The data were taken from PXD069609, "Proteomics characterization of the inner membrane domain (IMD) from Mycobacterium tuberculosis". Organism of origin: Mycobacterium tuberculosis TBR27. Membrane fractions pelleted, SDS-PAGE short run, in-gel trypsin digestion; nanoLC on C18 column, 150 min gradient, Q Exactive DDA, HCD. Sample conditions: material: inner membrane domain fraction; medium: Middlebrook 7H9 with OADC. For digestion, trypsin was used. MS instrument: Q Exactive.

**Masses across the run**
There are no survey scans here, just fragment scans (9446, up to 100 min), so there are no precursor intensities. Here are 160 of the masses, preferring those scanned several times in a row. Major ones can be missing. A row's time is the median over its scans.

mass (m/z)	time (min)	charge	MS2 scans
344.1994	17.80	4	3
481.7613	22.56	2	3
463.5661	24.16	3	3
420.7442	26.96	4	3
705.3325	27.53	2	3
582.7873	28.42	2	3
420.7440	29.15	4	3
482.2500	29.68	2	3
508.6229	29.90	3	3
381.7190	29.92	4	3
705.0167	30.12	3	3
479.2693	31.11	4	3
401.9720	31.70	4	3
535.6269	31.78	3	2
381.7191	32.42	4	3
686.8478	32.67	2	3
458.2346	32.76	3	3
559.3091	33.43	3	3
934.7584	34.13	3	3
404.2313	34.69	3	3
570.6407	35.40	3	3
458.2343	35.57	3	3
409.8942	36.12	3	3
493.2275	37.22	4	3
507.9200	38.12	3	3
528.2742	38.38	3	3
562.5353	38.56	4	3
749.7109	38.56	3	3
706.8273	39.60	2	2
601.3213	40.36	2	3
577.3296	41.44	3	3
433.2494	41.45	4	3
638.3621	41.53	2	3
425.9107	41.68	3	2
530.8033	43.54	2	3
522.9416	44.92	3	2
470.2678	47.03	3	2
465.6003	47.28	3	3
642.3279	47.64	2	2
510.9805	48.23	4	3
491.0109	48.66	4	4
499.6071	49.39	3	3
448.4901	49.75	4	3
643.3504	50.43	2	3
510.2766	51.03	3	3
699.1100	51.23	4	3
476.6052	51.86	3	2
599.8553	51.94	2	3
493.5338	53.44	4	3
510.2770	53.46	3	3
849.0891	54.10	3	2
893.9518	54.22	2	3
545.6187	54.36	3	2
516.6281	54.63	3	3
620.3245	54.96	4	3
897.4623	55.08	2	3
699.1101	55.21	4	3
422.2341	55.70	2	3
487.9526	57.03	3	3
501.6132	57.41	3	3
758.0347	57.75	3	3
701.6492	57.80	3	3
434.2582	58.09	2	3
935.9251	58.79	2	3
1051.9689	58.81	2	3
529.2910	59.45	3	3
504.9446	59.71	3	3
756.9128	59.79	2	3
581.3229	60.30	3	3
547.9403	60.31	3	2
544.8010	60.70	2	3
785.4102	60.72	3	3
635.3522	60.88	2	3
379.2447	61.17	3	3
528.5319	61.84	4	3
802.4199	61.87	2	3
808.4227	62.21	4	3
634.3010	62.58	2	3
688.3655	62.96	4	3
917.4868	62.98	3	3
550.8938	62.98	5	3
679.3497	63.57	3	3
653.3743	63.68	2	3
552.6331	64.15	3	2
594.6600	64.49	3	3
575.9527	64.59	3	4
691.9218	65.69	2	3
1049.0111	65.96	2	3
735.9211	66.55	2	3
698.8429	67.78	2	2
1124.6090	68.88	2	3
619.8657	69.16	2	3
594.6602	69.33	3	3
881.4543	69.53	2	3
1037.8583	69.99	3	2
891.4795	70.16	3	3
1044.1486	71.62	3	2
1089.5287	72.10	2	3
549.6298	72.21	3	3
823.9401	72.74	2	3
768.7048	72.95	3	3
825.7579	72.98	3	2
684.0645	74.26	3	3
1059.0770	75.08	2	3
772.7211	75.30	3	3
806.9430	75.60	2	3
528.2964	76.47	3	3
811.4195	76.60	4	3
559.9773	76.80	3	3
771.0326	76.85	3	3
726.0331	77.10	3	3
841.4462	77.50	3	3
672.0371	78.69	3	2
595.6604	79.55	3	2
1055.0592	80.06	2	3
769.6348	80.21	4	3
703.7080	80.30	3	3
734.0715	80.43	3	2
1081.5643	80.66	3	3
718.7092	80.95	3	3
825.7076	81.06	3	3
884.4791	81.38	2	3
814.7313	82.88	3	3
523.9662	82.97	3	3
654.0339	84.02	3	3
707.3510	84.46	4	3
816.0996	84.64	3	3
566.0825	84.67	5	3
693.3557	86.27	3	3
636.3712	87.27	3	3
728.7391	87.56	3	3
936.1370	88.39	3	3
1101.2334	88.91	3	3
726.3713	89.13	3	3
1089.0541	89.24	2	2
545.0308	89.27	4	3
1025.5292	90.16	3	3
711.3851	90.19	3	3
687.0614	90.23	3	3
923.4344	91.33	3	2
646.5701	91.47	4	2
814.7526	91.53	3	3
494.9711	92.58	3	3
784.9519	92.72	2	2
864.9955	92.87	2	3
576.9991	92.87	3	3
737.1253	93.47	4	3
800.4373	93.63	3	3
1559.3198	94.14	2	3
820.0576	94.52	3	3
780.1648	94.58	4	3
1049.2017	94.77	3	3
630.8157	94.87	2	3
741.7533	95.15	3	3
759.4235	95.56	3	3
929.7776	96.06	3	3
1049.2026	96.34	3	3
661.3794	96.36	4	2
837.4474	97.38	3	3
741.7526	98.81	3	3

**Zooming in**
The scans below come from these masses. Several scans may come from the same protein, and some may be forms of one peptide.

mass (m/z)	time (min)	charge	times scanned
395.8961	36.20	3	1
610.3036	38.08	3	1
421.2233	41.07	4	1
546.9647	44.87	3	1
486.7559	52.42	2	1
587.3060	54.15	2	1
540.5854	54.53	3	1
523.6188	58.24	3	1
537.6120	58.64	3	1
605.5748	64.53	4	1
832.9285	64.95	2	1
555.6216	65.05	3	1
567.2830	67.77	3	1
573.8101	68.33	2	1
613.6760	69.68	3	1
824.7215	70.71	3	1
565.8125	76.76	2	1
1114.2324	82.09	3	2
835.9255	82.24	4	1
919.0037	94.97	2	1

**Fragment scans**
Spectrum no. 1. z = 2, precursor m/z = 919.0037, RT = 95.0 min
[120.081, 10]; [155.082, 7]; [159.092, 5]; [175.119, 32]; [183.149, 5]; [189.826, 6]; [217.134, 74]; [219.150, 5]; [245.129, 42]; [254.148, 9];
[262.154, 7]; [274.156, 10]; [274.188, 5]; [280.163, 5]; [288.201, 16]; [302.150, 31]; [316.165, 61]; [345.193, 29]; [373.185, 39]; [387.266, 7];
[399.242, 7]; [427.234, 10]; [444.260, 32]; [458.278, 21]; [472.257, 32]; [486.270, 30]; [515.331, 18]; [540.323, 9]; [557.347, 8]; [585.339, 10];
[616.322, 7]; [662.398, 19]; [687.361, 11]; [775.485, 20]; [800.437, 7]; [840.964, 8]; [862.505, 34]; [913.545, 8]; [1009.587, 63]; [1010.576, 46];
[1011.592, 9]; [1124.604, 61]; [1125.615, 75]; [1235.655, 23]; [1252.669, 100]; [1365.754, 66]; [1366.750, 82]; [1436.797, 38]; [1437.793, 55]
Assignment: VGPFALQDFSLFQVLR
Confidence in the match: high, 99%
Other possibilities: n/a
Fragment assignments: 120.081 is immonium F, 155.082 is int GP, 175.119 is y1, 217.134 is int PF-28, 245.129 is int PF, 254.148 is b3, 288.201 is y2, 302.150 is int GPF, 316.165 is int PFA, 373.185 is int GPFA, 387.266 is y3, 444.260 is a5, 472.257 is b5, 515.331 is y4, 557.347 is a6, 585.339 is b6, 662.398 is y5, 775.485 is y6, 840.964 is y14^2+, 862.505 is y7, 1009.587 is y8, 1010.576 is y8 M+1, 1011.592 is y8 M+2, 1124.604 is y9, 1125.615 is y9 M+1, 1235.655 is y10-17, 1252.669 is y10, 1365.754 is y11, 1366.750 is y11 M+1, 1436.797 is y12, 1437.793 is y12 M+1

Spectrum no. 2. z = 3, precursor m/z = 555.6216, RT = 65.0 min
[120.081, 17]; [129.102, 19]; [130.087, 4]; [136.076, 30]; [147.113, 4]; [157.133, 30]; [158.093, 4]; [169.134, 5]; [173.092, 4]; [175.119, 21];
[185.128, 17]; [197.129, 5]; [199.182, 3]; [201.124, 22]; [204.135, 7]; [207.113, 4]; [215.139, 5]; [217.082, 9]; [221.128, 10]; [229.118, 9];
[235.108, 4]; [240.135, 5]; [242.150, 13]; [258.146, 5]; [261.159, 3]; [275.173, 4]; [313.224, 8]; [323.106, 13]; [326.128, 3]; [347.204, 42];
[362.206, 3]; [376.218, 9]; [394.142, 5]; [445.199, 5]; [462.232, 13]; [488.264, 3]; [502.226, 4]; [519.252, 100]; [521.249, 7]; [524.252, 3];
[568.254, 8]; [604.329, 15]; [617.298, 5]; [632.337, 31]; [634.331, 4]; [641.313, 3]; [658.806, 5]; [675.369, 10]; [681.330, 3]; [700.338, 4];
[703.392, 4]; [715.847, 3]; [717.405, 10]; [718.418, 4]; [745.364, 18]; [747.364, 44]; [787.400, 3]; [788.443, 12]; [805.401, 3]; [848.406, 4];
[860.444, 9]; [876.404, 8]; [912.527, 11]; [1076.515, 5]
Assignment: ALGVTFSEIDIGDTAR
Confidence in the match: high, 99%
Other possibilities: n/a
Fragment assignments: 120.081 is immonium F, 157.133 is a2, 158.093 is y1-17, 173.092 is int TA, 175.119 is y1, 185.128 is b2, 201.124 is int VT, 207.113 is int FS-28, 217.082 is int SE, 229.118 is int ID, 235.108 is int FS, 240.135 is int GVT-18, 242.150 is b3, 258.146 is int GVT, 347.204 is y3, 445.199 is y4-17, 462.232 is y4, 502.226 is y5-17, 519.252 is y5, 632.337 is y6, 747.364 is y7, 787.400 is b8-18, 805.401 is b8, 860.444 is y8, 1076.515 is y10

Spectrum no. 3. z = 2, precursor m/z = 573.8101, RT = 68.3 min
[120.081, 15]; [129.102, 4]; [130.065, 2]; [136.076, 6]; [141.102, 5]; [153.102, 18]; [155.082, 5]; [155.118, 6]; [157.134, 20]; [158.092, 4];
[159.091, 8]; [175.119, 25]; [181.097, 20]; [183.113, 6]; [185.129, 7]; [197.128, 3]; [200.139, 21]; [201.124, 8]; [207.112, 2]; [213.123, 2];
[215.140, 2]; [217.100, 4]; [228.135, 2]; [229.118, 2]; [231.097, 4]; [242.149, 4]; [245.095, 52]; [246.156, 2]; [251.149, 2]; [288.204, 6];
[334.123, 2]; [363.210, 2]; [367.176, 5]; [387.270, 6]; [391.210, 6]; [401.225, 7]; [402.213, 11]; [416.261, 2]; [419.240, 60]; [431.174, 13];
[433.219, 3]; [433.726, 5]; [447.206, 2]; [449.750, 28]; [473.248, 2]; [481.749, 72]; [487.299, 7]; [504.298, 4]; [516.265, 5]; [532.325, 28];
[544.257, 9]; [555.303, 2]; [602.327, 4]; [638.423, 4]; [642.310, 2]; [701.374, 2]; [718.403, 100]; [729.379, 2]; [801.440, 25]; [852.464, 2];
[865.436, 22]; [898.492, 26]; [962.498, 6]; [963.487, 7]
Assignment: LAPM[+15.9949]WLPFR
Confidence in the match: high, 99%
Other possibilities: n/a
Fragment assignments: 120.081 is immonium F, 157.134 is a2, 158.092 is y1-17, 159.091 is immonium W, 175.119 is y1, 185.129 is b2, 217.100 is int PM[+15.9949]-28, 245.095 is int PM[+15.9949], 334.123 is int M[+15.9949]W, 401.225 is y3-18, 402.213 is y3-17, 419.240 is y3, 431.174 is int PM[+15.9949]W, 433.219 is y6^2+, 447.206 is int M[+15.9949]WL, 449.750 is y7-64^2+, 481.749 is y7^2+, 532.325 is y4, 544.257 is int PM[+15.9949]WL, 701.374 is y5-17, 718.403 is y5, 801.440 is y6-64, 865.436 is y6, 898.492 is y7-64, 962.498 is y7, 963.487 is y7 M+1

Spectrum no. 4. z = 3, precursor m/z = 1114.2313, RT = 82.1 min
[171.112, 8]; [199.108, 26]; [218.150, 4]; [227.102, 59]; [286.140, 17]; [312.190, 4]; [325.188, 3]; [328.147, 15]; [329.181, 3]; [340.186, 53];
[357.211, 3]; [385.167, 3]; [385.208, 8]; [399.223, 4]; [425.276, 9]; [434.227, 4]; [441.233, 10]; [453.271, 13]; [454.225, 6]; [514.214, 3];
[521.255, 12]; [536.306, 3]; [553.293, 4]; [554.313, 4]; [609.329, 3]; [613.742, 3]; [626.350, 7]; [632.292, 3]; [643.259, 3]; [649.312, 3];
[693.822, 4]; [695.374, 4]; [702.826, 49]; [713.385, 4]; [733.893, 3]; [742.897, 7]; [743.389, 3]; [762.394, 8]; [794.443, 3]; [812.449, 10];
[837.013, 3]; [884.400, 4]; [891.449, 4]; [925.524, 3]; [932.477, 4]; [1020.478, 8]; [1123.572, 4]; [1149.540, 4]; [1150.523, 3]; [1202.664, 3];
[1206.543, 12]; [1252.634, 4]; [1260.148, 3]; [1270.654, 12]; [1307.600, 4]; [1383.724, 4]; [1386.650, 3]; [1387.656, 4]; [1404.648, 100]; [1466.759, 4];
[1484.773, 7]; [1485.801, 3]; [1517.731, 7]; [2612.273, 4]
Assignment: VGEVLQSVLDTEITPELIPTGEEELQSSEAK
Confidence in the match: high, 99%
Other possibilities: n/a
Fragment assignments: 171.112 is int TP-28, 199.108 is int TP, 218.150 is y2, 227.102 is int PE, 286.140 is b3, 312.190 is int ITP, 328.147 is int TPE, 329.181 is y3-18, 340.186 is int PEL, 357.211 is a4, 385.167 is int PTGE, 385.208 is b4, 399.223 is int GEVL, 425.276 is int LIPT, 434.227 is y4, 441.233 is int EITP, 453.271 is int PELI, 514.214 is int PTGEE, 521.255 is y5, 609.329 is b6-17, 626.350 is b6, 632.292 is y6-17, 643.259 is int PTGEEE, 649.312 is y6, 693.822 is y13-18^2+, 695.374 is b7-18, 702.826 is y13^2+, 713.385 is b7, 762.394 is y7, 794.443 is b8-18, 812.449 is b8, 891.449 is y8, 925.524 is b9, 1020.478 is y9, 1149.540 is y10, 1206.543 is y11, 1252.634 is b12-18, 1270.654 is b12, 1307.600 is y12, 1383.724 is b13, 1386.650 is y13-18, 1387.656 is y13-18 M+1, 1404.648 is y13, 1466.759 is b14-18, 1484.773 is b14, 1485.801 is b14 M+1, 1517.731 is y14

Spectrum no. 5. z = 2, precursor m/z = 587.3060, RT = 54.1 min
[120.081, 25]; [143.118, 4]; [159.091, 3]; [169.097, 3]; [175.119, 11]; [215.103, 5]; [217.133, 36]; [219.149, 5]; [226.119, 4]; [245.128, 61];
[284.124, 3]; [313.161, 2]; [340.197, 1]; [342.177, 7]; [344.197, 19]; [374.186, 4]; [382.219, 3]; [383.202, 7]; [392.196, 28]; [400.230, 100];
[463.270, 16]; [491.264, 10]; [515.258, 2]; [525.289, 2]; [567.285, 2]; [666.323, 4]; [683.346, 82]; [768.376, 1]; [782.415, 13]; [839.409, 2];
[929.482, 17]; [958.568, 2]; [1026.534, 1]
Assignment: FPFVPADPQR
Confidence in the match: high, 99%
Other possibilities: n/a
Fragment assignments: 120.081 is immonium F, 169.097 is int PA, 175.119 is y1, 217.133 is a2, 226.119 is int PQ, 245.128 is b2, 284.124 is int PAD, 342.177 is y6^2+, 344.197 is int PFV, 374.186 is b3-18, 382.219 is y3-18, 383.202 is y3-17, 392.196 is b3, 400.230 is y3, 463.270 is a4, 491.264 is b4, 515.258 is y4, 666.323 is y6-17, 683.346 is y6, 782.415 is y7, 929.482 is y8, 1026.534 is y9

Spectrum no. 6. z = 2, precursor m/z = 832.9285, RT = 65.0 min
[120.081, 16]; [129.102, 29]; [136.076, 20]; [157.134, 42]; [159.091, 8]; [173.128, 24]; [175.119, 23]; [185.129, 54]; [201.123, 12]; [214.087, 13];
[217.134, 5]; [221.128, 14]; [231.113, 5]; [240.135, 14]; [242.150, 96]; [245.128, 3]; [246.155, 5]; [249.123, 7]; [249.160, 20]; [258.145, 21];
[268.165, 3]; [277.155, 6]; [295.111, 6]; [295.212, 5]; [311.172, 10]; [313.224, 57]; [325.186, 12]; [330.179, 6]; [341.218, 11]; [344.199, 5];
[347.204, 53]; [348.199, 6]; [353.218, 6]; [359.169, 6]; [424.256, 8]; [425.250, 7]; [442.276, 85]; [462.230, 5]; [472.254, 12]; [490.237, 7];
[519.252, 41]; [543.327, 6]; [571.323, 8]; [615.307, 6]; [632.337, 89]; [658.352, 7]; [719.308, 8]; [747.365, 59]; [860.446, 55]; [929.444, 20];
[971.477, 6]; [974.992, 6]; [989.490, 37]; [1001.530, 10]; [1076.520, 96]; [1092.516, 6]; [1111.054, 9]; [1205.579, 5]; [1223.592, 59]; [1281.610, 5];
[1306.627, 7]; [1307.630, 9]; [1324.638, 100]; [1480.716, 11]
The same neutral mass as scan 2, at another charge and at about the same time. Recurring here: that scan's y1, y3, y4, y5, y6, y7, y8 and y10.
Assignment: ALGVTFSEIDIGDTAR
Confidence in the match: high, 99%
Other possibilities: n/a
Fragment assignments: 120.081 is immonium F, 157.134 is a2, 173.128 is int VT-28, 175.119 is y1, 185.129 is b2, 201.123 is int VT, 221.128 is int TF-28, 231.113 is int TF-18, 240.135 is int GVT-18, 242.150 is b3, 246.155 is y2, 249.123 is int TF, 258.145 is int GVT, 313.224 is a4, 330.179 is y3-17, 341.218 is b4, 347.204 is y3, 424.256 is b5-18, 462.230 is y4, 519.252 is y5, 571.323 is b6-18, 615.307 is y6-17, 632.337 is y6, 658.352 is b7-18, 747.365 is y7, 860.446 is y8, 971.477 is y9-18, 989.490 is y9, 1076.520 is y10, 1205.579 is y11-18, 1223.592 is y11, 1306.627 is y12-18, 1307.630 is y12-18 M+1, 1324.638 is y12, 1480.716 is y14

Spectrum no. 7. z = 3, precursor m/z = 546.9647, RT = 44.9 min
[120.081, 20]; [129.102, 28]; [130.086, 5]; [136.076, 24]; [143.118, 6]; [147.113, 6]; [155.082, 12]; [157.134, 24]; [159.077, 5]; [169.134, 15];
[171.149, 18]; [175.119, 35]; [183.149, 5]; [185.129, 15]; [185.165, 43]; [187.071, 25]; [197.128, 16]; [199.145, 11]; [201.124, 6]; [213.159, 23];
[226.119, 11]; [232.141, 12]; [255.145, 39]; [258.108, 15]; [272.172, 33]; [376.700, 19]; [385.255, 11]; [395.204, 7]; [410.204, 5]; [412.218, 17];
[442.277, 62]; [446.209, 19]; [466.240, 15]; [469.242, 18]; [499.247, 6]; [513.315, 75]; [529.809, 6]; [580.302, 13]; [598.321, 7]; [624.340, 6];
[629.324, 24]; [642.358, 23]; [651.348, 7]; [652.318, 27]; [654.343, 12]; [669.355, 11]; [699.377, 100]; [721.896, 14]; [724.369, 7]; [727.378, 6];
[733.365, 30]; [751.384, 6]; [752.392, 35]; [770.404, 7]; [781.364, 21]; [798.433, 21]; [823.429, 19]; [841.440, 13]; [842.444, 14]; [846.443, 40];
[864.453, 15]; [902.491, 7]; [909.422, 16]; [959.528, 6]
Assignment: VPAGTTAATAVGEAGLPR
Confidence in the match: high, 99%
Other possibilities: n/a
Fragment assignments: 159.077 is int GT, 169.134 is a2, 175.119 is y1, 187.071 is int GE, 197.128 is b2, 226.119 is int PAG, 255.145 is y2-17, 258.108 is int GEA, 272.172 is y2, 385.255 is y3, 442.277 is y4, 499.247 is int PAGTTA, 513.315 is y5, 580.302 is b7-18, 598.321 is b7, 624.340 is y6-18, 642.358 is y6, 651.348 is b8-18, 669.355 is b8, 699.377 is y7, 752.392 is b9-18, 770.404 is b9, 823.429 is b10-18, 841.440 is b10

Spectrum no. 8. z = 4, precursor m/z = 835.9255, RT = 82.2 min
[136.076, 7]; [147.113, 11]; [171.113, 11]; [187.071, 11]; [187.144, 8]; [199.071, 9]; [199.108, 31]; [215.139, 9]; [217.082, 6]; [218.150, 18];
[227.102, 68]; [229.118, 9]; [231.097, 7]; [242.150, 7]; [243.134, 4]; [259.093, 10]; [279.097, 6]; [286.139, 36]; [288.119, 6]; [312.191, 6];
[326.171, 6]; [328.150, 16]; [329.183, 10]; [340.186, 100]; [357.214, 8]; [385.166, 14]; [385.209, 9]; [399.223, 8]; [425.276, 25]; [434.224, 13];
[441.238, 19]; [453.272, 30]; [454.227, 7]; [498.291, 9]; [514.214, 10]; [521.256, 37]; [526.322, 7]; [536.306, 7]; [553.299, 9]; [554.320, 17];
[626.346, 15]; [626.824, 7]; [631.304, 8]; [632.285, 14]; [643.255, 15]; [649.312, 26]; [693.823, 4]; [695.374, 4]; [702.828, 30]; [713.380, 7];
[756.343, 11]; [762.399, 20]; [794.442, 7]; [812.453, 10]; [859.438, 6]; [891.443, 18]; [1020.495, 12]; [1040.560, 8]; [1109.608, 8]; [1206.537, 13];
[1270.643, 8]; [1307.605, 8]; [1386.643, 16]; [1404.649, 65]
Same neutral mass as scan 4, at another charge and at about the same time. The peaks in common include that scan's y5, y6, y7, y8, y11, y12, y13 and y13^2+.
Assignment: VGEVLQSVLDTEITPELIPTGEEELQSSEAK
Confidence in the match: high, 99%
Other possibilities: n/a
Fragment assignments: 147.113 is y1, 171.113 is int TP-28, 187.071 is int GE, 187.144 is int IT-28, 199.071 is int DT-18, 199.108 is int TP, 215.139 is int IT, 217.082 is int DT, 218.150 is y2, 227.102 is int PE, 229.118 is int EV, 231.097 is int TE, 242.150 is int LQ, 243.134 is int EI, 259.093 is int EE, 286.139 is b3, 288.119 is int TGE, 312.191 is int ITP, 328.150 is int TPE, 329.183 is y3-18, 340.186 is int PEL, 357.214 is a4, 385.166 is int PTGE, 385.209 is b4, 399.223 is int GEVL, 425.276 is int LIPT, 434.224 is y4, 441.238 is int EITP, 453.272 is int PELI, 498.291 is b5, 514.214 is int PTGEE, 521.256 is y5, 626.346 is b6, 631.304 is y6-18, 632.285 is y6-17, 643.255 is int PTGEEE, 649.312 is y6, 693.823 is y13-18^2+, 695.374 is b7-18, 702.828 is y13^2+, 713.380 is b7, 762.399 is y7, 794.442 is b8-18, 812.453 is b8, 891.443 is y8, 1040.560 is b10, 1206.537 is y11, 1270.643 is b12, 1307.605 is y12, 1386.643 is y13-18, 1404.649 is y13

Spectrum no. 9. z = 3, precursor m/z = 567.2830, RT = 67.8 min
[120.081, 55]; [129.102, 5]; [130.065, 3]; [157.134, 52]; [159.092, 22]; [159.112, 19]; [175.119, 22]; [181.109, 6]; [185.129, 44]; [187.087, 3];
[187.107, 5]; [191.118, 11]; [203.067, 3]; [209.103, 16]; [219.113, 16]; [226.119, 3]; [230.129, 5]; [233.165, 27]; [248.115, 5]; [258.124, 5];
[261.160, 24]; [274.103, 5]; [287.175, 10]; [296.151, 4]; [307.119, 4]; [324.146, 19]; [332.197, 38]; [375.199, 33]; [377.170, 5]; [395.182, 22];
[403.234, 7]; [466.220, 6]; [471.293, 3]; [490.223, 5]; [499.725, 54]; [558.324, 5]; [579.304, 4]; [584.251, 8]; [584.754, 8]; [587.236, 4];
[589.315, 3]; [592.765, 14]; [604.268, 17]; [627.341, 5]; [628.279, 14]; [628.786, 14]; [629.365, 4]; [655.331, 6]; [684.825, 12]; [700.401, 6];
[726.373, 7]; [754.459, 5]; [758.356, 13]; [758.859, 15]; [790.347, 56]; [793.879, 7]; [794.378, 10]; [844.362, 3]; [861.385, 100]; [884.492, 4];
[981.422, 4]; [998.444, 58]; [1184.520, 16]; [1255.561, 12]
Assignment: IAFLAWHAWNDAER
Confidence in the match: high, 99%
Other possibilities: n/a
Fragment assignments: 120.081 is immonium F, 157.134 is a2, 159.092 is immonium W, 175.119 is y1, 181.109 is int HA-28, 185.129 is b2, 191.118 is int AF-28, 209.103 is int HA, 219.113 is int AF, 230.129 is int AW-28, 233.165 is int FL-28, 258.124 is int AW, 261.160 is int FL, 296.151 is int WH-28, 324.146 is int WH, 332.197 is b3, 375.199 is y3, 395.182 is int AWH, 403.234 is int AFLA, 466.220 is int AWHA, 490.223 is y4, 499.725 is y8^2+, 584.251 is y9-17^2+, 584.754 is y9-17^2+ M+1, 587.236 is y5-17, 592.765 is y9^2+, 604.268 is y5, 628.279 is y10^2+, 628.786 is y10^2+ M+1, 684.825 is y11^2+, 758.356 is y12^2+, 758.859 is y12^2+ M+1, 790.347 is y6, 793.879 is y13^2+, 794.378 is y13^2+ M+1, 844.362 is y7-17, 861.385 is y7, 981.422 is y8-17, 998.444 is y8, 1184.520 is y9, 1255.561 is y10

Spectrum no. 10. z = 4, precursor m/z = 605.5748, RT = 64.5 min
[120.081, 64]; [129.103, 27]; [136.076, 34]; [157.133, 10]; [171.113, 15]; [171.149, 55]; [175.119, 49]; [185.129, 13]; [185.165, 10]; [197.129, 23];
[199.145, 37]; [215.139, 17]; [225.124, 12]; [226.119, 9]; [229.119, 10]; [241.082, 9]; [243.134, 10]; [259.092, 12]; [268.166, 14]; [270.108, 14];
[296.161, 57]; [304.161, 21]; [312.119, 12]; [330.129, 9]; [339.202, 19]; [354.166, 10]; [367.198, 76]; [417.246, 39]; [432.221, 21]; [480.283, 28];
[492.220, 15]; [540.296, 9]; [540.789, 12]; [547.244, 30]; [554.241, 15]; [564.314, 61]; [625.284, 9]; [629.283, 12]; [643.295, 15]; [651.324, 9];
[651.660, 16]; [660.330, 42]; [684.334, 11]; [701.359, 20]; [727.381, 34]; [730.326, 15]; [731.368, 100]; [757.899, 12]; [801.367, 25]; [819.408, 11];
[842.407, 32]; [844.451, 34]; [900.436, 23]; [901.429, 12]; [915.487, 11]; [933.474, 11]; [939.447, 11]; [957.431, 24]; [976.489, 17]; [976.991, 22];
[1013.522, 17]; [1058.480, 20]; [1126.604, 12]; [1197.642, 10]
Assignment: VVIGVSGGLDSTHALIVATHAMDR
Confidence in the match: high, 99%
Other possibilities: n/a
Fragment assignments: 171.149 is a2, 175.119 is y1, 199.145 is b2, 492.220 is y4, 629.283 is y5, 651.324 is y19^3+, 651.660 is y19^3+ M+1, 730.326 is y6, 801.367 is y7, 819.408 is y15^2+, 900.436 is y8, 901.429 is y8 M+1, 976.489 is y19^2+, 976.991 is y19^2+ M+1, 1013.522 is y9, 1126.604 is y10, 1197.642 is y11

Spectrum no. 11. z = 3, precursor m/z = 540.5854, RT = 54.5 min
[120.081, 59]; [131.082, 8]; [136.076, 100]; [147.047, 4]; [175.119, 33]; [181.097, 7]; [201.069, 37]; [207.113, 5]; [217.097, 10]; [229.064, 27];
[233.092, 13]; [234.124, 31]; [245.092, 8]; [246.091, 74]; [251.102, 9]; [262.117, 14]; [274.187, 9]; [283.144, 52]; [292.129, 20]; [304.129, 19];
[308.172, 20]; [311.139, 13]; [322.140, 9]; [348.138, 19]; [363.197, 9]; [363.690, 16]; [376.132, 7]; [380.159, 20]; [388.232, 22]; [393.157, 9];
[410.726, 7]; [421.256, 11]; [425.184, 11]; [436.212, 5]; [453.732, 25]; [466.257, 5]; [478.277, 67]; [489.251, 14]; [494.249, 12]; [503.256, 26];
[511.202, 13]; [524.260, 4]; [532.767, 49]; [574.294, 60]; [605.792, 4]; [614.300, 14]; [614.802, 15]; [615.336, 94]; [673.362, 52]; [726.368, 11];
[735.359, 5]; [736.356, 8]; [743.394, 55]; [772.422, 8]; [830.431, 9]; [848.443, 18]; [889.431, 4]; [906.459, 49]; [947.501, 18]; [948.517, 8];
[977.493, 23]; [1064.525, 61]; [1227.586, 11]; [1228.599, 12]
Assignment: MNFYSAYQHGFVR
Confidence in the match: high, 99%
Other possibilities: n/a
Fragment assignments: 120.081 is immonium F, 136.076 is immonium Y, 175.119 is y1, 229.064 is b2-17, 233.092 is int YS-18, 234.124 is int NF-28, 246.091 is b2, 251.102 is int YS, 262.117 is int NF, 274.187 is y2, 283.144 is int FY-28, 292.129 is int YQ, 304.129 is int YSA-18, 308.172 is y5^2+, 311.139 is int FY, 322.140 is int YSA, 363.690 is y6-17^2+, 376.132 is b3-17, 393.157 is b3, 421.256 is y3, 425.184 is int NFY, 453.732 is y7^2+, 478.277 is y4, 489.251 is y8^2+, 532.767 is y9^2+, 614.300 is y10^2+, 614.802 is y10^2+ M+1, 615.336 is y5, 726.368 is y6-17, 743.394 is y6, 889.431 is y7-17, 906.459 is y7, 977.493 is y8, 1064.525 is y9, 1227.586 is y10, 1228.599 is y10 M+1
Likely co-fragmented peptide: GWLHPGSIVVADNVR/3 at m/z 540.63, with 388.232 is y3, 494.249 is b4, 503.256 is y4, 574.294 is y5, 673.362 is y6, 735.359 is b7, 772.422 is y7, 848.443 is b8, 947.501 is b9

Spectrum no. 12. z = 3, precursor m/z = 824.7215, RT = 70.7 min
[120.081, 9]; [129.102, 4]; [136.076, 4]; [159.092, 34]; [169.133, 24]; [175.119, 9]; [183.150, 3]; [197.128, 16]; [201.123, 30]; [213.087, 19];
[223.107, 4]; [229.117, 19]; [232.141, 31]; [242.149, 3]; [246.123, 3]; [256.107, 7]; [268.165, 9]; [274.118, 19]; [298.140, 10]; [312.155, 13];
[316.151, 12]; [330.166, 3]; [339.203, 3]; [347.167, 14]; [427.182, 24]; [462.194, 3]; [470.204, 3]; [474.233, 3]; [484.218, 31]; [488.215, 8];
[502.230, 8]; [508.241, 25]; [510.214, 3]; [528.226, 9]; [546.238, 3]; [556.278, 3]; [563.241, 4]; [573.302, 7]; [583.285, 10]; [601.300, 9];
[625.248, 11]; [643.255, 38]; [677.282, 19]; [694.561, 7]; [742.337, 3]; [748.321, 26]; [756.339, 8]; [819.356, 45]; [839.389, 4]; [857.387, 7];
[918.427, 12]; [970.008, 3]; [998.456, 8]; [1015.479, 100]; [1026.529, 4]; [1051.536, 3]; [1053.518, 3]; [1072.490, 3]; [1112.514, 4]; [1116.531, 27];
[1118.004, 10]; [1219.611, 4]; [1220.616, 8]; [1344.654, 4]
Assignment: DLSWVPDVDTDITPVAANTDDGR
Confidence in the match: high, 99%
Other possibilities: n/a
Fragment assignments: 159.092 is immonium W, 169.133 is int VP-28, 175.119 is y1, 197.128 is int VP, 201.123 is a2, 213.087 is int PD, 229.117 is b2, 232.141 is y2, 242.149 is int VAA, 246.123 is int SW-28, 256.107 is int SW-18, 268.165 is int PVA, 274.118 is int SW, 298.140 is b3-18, 312.155 is int VPD, 316.151 is b3, 330.166 is int TDI, 339.203 is int PVAA, 347.167 is y3, 427.182 is int PDVD, 462.194 is y4, 474.233 is a4, 484.218 is b4-18, 502.230 is b4, 508.241 is y10^2+, 528.226 is int PDVDT, 563.241 is y5, 573.302 is a5, 583.285 is b5-18, 601.300 is b5, 643.255 is int PDVDTD, 677.282 is y6, 748.321 is y7, 819.356 is y8, 918.427 is y9, 998.456 is y10-17, 1015.479 is y10, 1116.531 is y11, 1344.654 is y13

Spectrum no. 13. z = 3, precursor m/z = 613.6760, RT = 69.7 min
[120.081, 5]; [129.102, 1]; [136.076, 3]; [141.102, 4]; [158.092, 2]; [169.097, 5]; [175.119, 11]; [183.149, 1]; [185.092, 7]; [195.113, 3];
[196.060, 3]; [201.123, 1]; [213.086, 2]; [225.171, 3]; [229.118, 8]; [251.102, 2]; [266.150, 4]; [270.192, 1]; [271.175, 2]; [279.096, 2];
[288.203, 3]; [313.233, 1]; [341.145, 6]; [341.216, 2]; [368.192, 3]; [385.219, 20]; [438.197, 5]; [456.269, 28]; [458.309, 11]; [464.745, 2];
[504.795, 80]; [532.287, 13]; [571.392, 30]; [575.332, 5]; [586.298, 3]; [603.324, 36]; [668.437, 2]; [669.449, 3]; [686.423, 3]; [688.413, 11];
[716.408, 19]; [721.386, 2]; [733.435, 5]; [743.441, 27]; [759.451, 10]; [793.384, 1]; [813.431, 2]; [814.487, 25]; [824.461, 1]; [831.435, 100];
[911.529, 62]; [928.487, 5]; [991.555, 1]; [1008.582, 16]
Assignment: RIDFALDPPAGDIGLLR
Confidence in the match: high, 99%
Other possibilities: n/a
Fragment assignments: 120.081 is immonium F, 141.102 is int PA-28, 158.092 is y1-17, 169.097 is int PA, 175.119 is y1, 185.092 is int DP-28, 195.113 is int PP, 201.123 is int ID-28, 213.086 is int DP, 229.118 is int ID, 266.150 is int PPA, 270.192 is b2, 271.175 is y2-17, 288.203 is y2, 341.145 is int PAGD, 368.192 is b3-17, 385.219 is b3, 438.197 is int PPAGD, 456.269 is y9^2+, 458.309 is y4, 464.745 is b8^2+, 504.795 is y10^2+, 532.287 is b4, 571.392 is y5, 575.332 is a5, 586.298 is b5-17, 603.324 is b5, 686.423 is y6, 688.413 is a6, 716.408 is b6, 743.441 is y7, 813.431 is b7-18, 831.435 is b7, 911.529 is y9, 928.487 is b8, 991.555 is y10-17, 1008.582 is y10

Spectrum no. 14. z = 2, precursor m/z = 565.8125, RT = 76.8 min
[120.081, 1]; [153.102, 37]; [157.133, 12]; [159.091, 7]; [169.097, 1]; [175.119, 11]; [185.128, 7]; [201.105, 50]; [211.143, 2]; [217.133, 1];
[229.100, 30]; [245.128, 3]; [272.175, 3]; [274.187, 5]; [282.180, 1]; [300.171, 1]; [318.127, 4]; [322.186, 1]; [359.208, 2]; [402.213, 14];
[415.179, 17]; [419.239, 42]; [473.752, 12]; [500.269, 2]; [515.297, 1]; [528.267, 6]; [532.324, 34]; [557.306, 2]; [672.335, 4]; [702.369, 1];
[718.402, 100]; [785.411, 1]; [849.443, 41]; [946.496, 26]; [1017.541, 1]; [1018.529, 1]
Compared with scan 3, this peptide measures about 16.00 Da lighter. Shared peaks include that scan's b2, y1, y3, y4 and y5. Shifted by that mass, divided by the ion's charge: scan 3's y6 to 849.443, y7 to 946.496, y7^2+ to 473.752.
Assignment: LAPMWLPFR
Confidence in the match: high, 99%
Other possibilities: n/a
Fragment assignments: 120.081 is immonium F, 157.133 is a2, 159.091 is immonium W, 169.097 is int AP, 175.119 is y1, 185.128 is b2, 201.105 is int PM-28, 211.143 is int LP, 217.133 is int PF-28, 229.100 is int PM, 245.128 is int PF, 272.175 is int WL-28, 282.180 is b3, 300.171 is int WL, 318.127 is int MW, 322.186 is y2, 402.213 is y3-17, 415.179 is int PMW, 419.239 is y3, 473.752 is y7^2+, 515.297 is y4-17, 528.267 is int PMWL, 532.324 is y4, 718.402 is y5, 849.443 is y6, 946.496 is y7, 1017.541 is y8, 1018.529 is y8 M+1

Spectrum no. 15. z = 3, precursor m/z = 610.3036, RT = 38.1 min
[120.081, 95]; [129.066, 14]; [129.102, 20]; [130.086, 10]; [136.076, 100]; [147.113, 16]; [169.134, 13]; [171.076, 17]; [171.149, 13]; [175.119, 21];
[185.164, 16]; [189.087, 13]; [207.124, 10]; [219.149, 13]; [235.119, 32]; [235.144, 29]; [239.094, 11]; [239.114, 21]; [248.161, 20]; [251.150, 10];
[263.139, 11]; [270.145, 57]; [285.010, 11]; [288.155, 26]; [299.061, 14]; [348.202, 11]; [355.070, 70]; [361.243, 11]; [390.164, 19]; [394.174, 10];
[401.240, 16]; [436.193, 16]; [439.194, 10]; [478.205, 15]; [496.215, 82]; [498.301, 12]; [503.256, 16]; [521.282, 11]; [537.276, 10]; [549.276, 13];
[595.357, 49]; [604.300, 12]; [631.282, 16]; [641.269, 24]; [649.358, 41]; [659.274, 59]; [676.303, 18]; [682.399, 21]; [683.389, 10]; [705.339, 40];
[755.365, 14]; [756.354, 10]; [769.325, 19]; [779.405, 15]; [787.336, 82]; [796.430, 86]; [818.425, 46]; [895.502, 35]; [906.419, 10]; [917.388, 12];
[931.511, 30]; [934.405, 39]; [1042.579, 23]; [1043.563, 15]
Assignment: HTEAGYQFVNSPHITK
Confidence in the match: high, 99%
Other possibilities: n/a
Fragment assignments: 120.081 is immonium F, 129.066 is int AG, 129.102 is y1-18, 130.086 is y1-17, 136.076 is immonium Y, 147.113 is y1, 207.124 is int PH-28, 235.119 is int PH, 239.114 is b2, 248.161 is y2, 251.150 is int HI, 348.202 is int PHI, 361.243 is y3, 394.174 is b7^2+, 436.193 is int NSPH, 439.194 is b4, 478.205 is b5-18, 496.215 is b5, 498.301 is y4, 595.357 is y5, 604.300 is precursor-18^3+, 631.282 is a6, 641.269 is b6-18, 659.274 is b6, 769.325 is b7-18, 779.405 is y7-17, 787.336 is b7, 796.430 is y7, 895.502 is y8, 906.419 is a8, 917.388 is b8-17, 934.405 is b8, 1042.579 is y9

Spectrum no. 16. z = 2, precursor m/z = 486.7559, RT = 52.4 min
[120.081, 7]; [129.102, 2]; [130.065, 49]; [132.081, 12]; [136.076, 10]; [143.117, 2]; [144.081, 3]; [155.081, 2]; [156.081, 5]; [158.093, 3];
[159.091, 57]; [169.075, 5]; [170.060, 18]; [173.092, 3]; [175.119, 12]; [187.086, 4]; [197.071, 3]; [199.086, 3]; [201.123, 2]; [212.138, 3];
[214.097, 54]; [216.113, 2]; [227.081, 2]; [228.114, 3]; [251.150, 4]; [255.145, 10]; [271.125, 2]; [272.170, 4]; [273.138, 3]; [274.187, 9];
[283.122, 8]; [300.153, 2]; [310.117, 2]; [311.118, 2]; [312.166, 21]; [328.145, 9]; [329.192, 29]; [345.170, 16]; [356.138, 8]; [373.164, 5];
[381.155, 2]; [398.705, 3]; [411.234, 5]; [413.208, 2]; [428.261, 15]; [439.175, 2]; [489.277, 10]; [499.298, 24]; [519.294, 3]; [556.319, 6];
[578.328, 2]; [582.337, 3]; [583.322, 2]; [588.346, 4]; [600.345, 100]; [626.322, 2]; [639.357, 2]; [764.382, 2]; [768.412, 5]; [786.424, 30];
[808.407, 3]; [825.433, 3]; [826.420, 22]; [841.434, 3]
Assignment: WWTAVGPR
Confidence in the match: high, 99%
Other possibilities: n/a
Fragment assignments: 155.081 is int GP, 158.093 is y1-17, 159.091 is immonium W, 173.092 is int TA, 175.119 is y1, 255.145 is y2-17, 272.170 is y2, 312.166 is y3-17, 329.192 is y3, 345.170 is a2, 373.164 is b2, 411.234 is y4-17, 428.261 is y4, 499.298 is y5, 582.337 is y6-18, 583.322 is y6-17, 600.345 is y6, 768.412 is y7-18, 786.424 is y7

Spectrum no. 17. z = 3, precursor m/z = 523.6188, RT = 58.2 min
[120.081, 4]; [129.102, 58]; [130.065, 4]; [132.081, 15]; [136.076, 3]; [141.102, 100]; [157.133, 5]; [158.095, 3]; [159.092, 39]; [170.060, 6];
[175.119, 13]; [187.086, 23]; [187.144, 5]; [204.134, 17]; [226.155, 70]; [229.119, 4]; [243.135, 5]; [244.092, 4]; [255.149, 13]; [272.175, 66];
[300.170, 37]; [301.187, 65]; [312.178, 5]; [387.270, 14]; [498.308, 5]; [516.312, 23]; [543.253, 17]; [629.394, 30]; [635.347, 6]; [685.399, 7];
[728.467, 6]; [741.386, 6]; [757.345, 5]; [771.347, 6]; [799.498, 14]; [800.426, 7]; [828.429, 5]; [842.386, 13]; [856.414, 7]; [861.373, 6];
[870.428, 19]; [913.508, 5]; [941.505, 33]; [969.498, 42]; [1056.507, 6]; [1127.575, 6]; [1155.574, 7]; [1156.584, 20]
Assignment: IWLDQIDREVPKG
Confidence in the match: fairly high, 95%
Other possibilities: n/a
Fragment assignments: 159.092 is immonium W, 204.134 is y2, 272.175 is a2, 300.170 is b2, 301.187 is y3, 543.253 is int WLDQ, 635.347 is y11^2+, 685.399 is y6, 800.426 is y7, 913.508 is y8, 1156.584 is y10

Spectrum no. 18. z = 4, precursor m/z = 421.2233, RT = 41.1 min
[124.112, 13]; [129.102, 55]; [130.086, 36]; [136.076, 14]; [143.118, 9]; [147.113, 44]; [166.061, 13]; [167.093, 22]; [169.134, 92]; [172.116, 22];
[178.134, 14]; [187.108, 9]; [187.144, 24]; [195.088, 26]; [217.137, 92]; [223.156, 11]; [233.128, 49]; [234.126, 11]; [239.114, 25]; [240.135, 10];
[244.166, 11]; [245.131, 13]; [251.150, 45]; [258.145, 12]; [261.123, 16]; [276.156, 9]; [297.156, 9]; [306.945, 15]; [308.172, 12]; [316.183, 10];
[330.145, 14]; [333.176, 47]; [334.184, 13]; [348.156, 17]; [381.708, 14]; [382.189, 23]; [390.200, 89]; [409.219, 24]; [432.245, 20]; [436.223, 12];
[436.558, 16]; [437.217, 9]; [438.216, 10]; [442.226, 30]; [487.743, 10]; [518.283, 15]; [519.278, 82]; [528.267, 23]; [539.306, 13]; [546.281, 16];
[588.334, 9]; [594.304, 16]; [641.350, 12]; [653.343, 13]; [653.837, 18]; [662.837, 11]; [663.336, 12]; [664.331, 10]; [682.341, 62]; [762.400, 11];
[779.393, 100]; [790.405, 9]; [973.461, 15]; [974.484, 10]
Assignment: LMLHTIGHPYSVGEK
Confidence in the match: high, 99%
Other possibilities: n/a
Fragment assignments: 129.102 is y1-18, 130.086 is y1-17, 136.076 is immonium Y, 147.113 is y1, 167.093 is y3^2+, 187.108 is int SV, 195.088 is int GH, 217.137 is a2, 223.156 is int LH-28, 233.128 is int PY-28, 239.114 is int HT, 245.131 is b2, 251.150 is int LH, 258.145 is y2-18, 261.123 is int PY, 276.156 is y2, 308.172 is int IGH, 330.145 is int PYS-18, 333.176 is y3, 334.184 is b9^3+, 348.156 is int PYS, 382.189 is int MLH, 390.200 is y7^2+, 409.219 is int HTIG, 432.245 is y4, 442.226 is y12^3+, 519.278 is y5, 594.304 is y11^2+, 662.837 is y12^2+, 663.336 is y12^2+ M+1, 664.331 is y6-18, 682.341 is y6, 779.393 is y7

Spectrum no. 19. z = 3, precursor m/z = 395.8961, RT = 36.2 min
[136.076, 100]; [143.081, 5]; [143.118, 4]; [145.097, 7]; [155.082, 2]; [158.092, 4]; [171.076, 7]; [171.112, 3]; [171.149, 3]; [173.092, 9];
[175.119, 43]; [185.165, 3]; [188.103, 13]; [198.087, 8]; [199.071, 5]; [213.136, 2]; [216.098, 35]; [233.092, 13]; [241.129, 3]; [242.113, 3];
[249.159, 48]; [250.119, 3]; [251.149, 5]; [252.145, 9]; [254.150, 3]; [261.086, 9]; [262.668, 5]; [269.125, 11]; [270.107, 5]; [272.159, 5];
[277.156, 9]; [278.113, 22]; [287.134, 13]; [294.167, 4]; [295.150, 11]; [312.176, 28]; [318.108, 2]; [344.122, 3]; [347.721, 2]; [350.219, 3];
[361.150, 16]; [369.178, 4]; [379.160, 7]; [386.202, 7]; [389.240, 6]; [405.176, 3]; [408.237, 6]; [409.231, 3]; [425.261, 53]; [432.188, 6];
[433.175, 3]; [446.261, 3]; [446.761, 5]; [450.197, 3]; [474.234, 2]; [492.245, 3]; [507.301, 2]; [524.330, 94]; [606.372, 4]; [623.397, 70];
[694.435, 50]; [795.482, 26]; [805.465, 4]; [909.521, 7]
Assignment: IYNTAVVIHR
Confidence in the match: high, 99%
Other possibilities: n/a
Fragment assignments: 136.076 is immonium Y, 143.118 is int AV-28, 145.097 is int TA-28, 155.082 is int TA-18, 158.092 is y1-17, 171.112 is int AV, 173.092 is int TA, 175.119 is y1, 188.103 is int NT-28, 198.087 is int NT-18, 213.136 is y3^2+, 216.098 is int NT, 249.159 is a2, 250.119 is int YN-28, 251.149 is int IH, 254.150 is int TAV-18, 262.668 is y4^2+, 269.125 is int NTA-18, 272.159 is int TAV, 277.156 is b2, 278.113 is int YN, 287.134 is int NTA, 294.167 is y2-18, 295.150 is y2-17, 312.176 is y2, 347.721 is y6^2+, 350.219 is int VIH, 361.150 is int YNT-18, 379.160 is int YNT, 386.202 is int NTAV, 389.240 is y7-18^2+, 408.237 is y3-17, 425.261 is y3, 446.261 is y8-18^2+, 450.197 is int YNTA, 474.234 is b4-18, 492.245 is b4, 507.301 is y4-17, 524.330 is y4, 606.372 is y5-17, 623.397 is y5, 694.435 is y6, 795.482 is y7, 909.521 is y8

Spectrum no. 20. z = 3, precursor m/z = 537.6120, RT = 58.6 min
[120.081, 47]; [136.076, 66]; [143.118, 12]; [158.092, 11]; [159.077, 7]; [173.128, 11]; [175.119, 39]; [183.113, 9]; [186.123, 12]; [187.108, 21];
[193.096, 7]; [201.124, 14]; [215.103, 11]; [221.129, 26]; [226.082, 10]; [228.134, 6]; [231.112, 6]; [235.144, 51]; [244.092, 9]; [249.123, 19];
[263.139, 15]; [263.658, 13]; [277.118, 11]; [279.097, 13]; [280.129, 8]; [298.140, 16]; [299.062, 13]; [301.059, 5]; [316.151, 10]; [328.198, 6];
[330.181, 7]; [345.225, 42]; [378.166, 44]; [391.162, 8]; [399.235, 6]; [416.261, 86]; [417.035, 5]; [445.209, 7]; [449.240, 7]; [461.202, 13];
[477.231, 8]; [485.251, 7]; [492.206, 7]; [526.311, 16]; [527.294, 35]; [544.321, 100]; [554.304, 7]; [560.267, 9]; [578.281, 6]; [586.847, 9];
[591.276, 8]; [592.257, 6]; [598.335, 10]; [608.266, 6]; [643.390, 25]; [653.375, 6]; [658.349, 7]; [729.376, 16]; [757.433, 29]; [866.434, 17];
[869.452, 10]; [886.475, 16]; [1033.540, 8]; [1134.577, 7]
Assignment: VYDVTFENVQAGLR
Confidence in the match: high, 99%
Other possibilities: n/a
Fragment assignments: 120.081 is immonium F, 136.076 is immonium Y, 158.092 is y1-17, 173.128 is int VT-28, 175.119 is y1, 183.113 is int VT-18, 187.108 is int DV-28, 201.124 is int VT, 215.103 is int DV, 221.129 is int TF-28, 226.082 is int EN-18, 228.134 is int VQ, 231.112 is int TF-18, 235.144 is a2, 244.092 is int EN, 249.123 is int TF, 263.139 is b2, 277.118 is int FE, 279.097 is int YD, 298.140 is int DVT-18, 316.151 is int DVT, 328.198 is y3-17, 345.225 is y3, 378.166 is b3, 391.162 is int FEN, 399.235 is y4-17, 416.261 is y4, 449.240 is a4, 477.231 is b4, 492.206 is int TFEN, 527.294 is y5-17, 544.321 is y5, 560.267 is b5-18, 578.281 is b5, 643.390 is y6, 757.433 is y7, 869.452 is y8-17, 886.475 is y8, 1033.540 is y9

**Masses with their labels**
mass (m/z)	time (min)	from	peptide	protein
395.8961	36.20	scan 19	IYNTAVVIHR	nadE
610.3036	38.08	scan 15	HTEAGYQFVNSPHITK	thrS
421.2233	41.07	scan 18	LMLHTIGHPYSVGEK	nadE
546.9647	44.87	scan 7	VPAGTTAATAVGEAGLPR	thrS
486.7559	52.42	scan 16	WWTAVGPR	Uncharacterized protein (A0A2I7WBD2)
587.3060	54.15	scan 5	FPFVPADPQR	nadE
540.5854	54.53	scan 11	MNFYSAYQHGFVR	nadE
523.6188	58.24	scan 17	IWLDQIDREVPKG	nadE
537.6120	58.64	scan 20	VYDVTFENVQAGLR	nadE
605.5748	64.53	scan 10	VVIGVSGGLDSTHALIVATHAMDR	nadE
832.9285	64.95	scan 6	ALGVTFSEIDIGDTAR	nadE
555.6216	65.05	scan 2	ALGVTFSEIDIGDTAR	nadE
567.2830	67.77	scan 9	IAFLAWHAWNDAER	nadE
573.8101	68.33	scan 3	LAPM[+15.9949]WLPFR	Uncharacterized protein (A0A2I7WBD2)
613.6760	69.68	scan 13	RIDFALDPPAGDIGLLR	nadE
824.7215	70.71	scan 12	DLSWVPDVDTDITPVAANTDDGR	thrS
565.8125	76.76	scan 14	LAPMWLPFR	Uncharacterized protein (A0A2I7WBD2)
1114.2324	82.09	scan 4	VGEVLQSVLDTEITPELIPTGEEELQSSEAK	nadE
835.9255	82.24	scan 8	VGEVLQSVLDTEITPELIPTGEEELQSSEAK	nadE
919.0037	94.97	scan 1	VGPFALQDFSLFQVLR	nadE

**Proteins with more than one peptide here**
- Scans 1, 2, 4, 5, 6, 8, 9, 10, 11, 13, 17, 18, 19 and 20: 12 peptides of Glutamine-dependent NAD(+) synthetase (nadE, P9WJJ3). These scans cover residues 1-13, 103-112, 305-321, 326-335, 363-386, 418-462, 530-576, 584-597 and 667-679 of its 679 residues.
- Scans 3, 14 and 16: 2 peptides of Uncharacterized protein (CAB90_03402, A0A2I7WBD2). These scans cover residues 18-26 and 68-75 of its 129 residues.
- Scans 7, 12 and 15: 3 peptides of Threonine--tRNA ligase (thrS, P9WFT5). These scans cover residues 23-40, 59-81 and 312-327 of its 692 residues.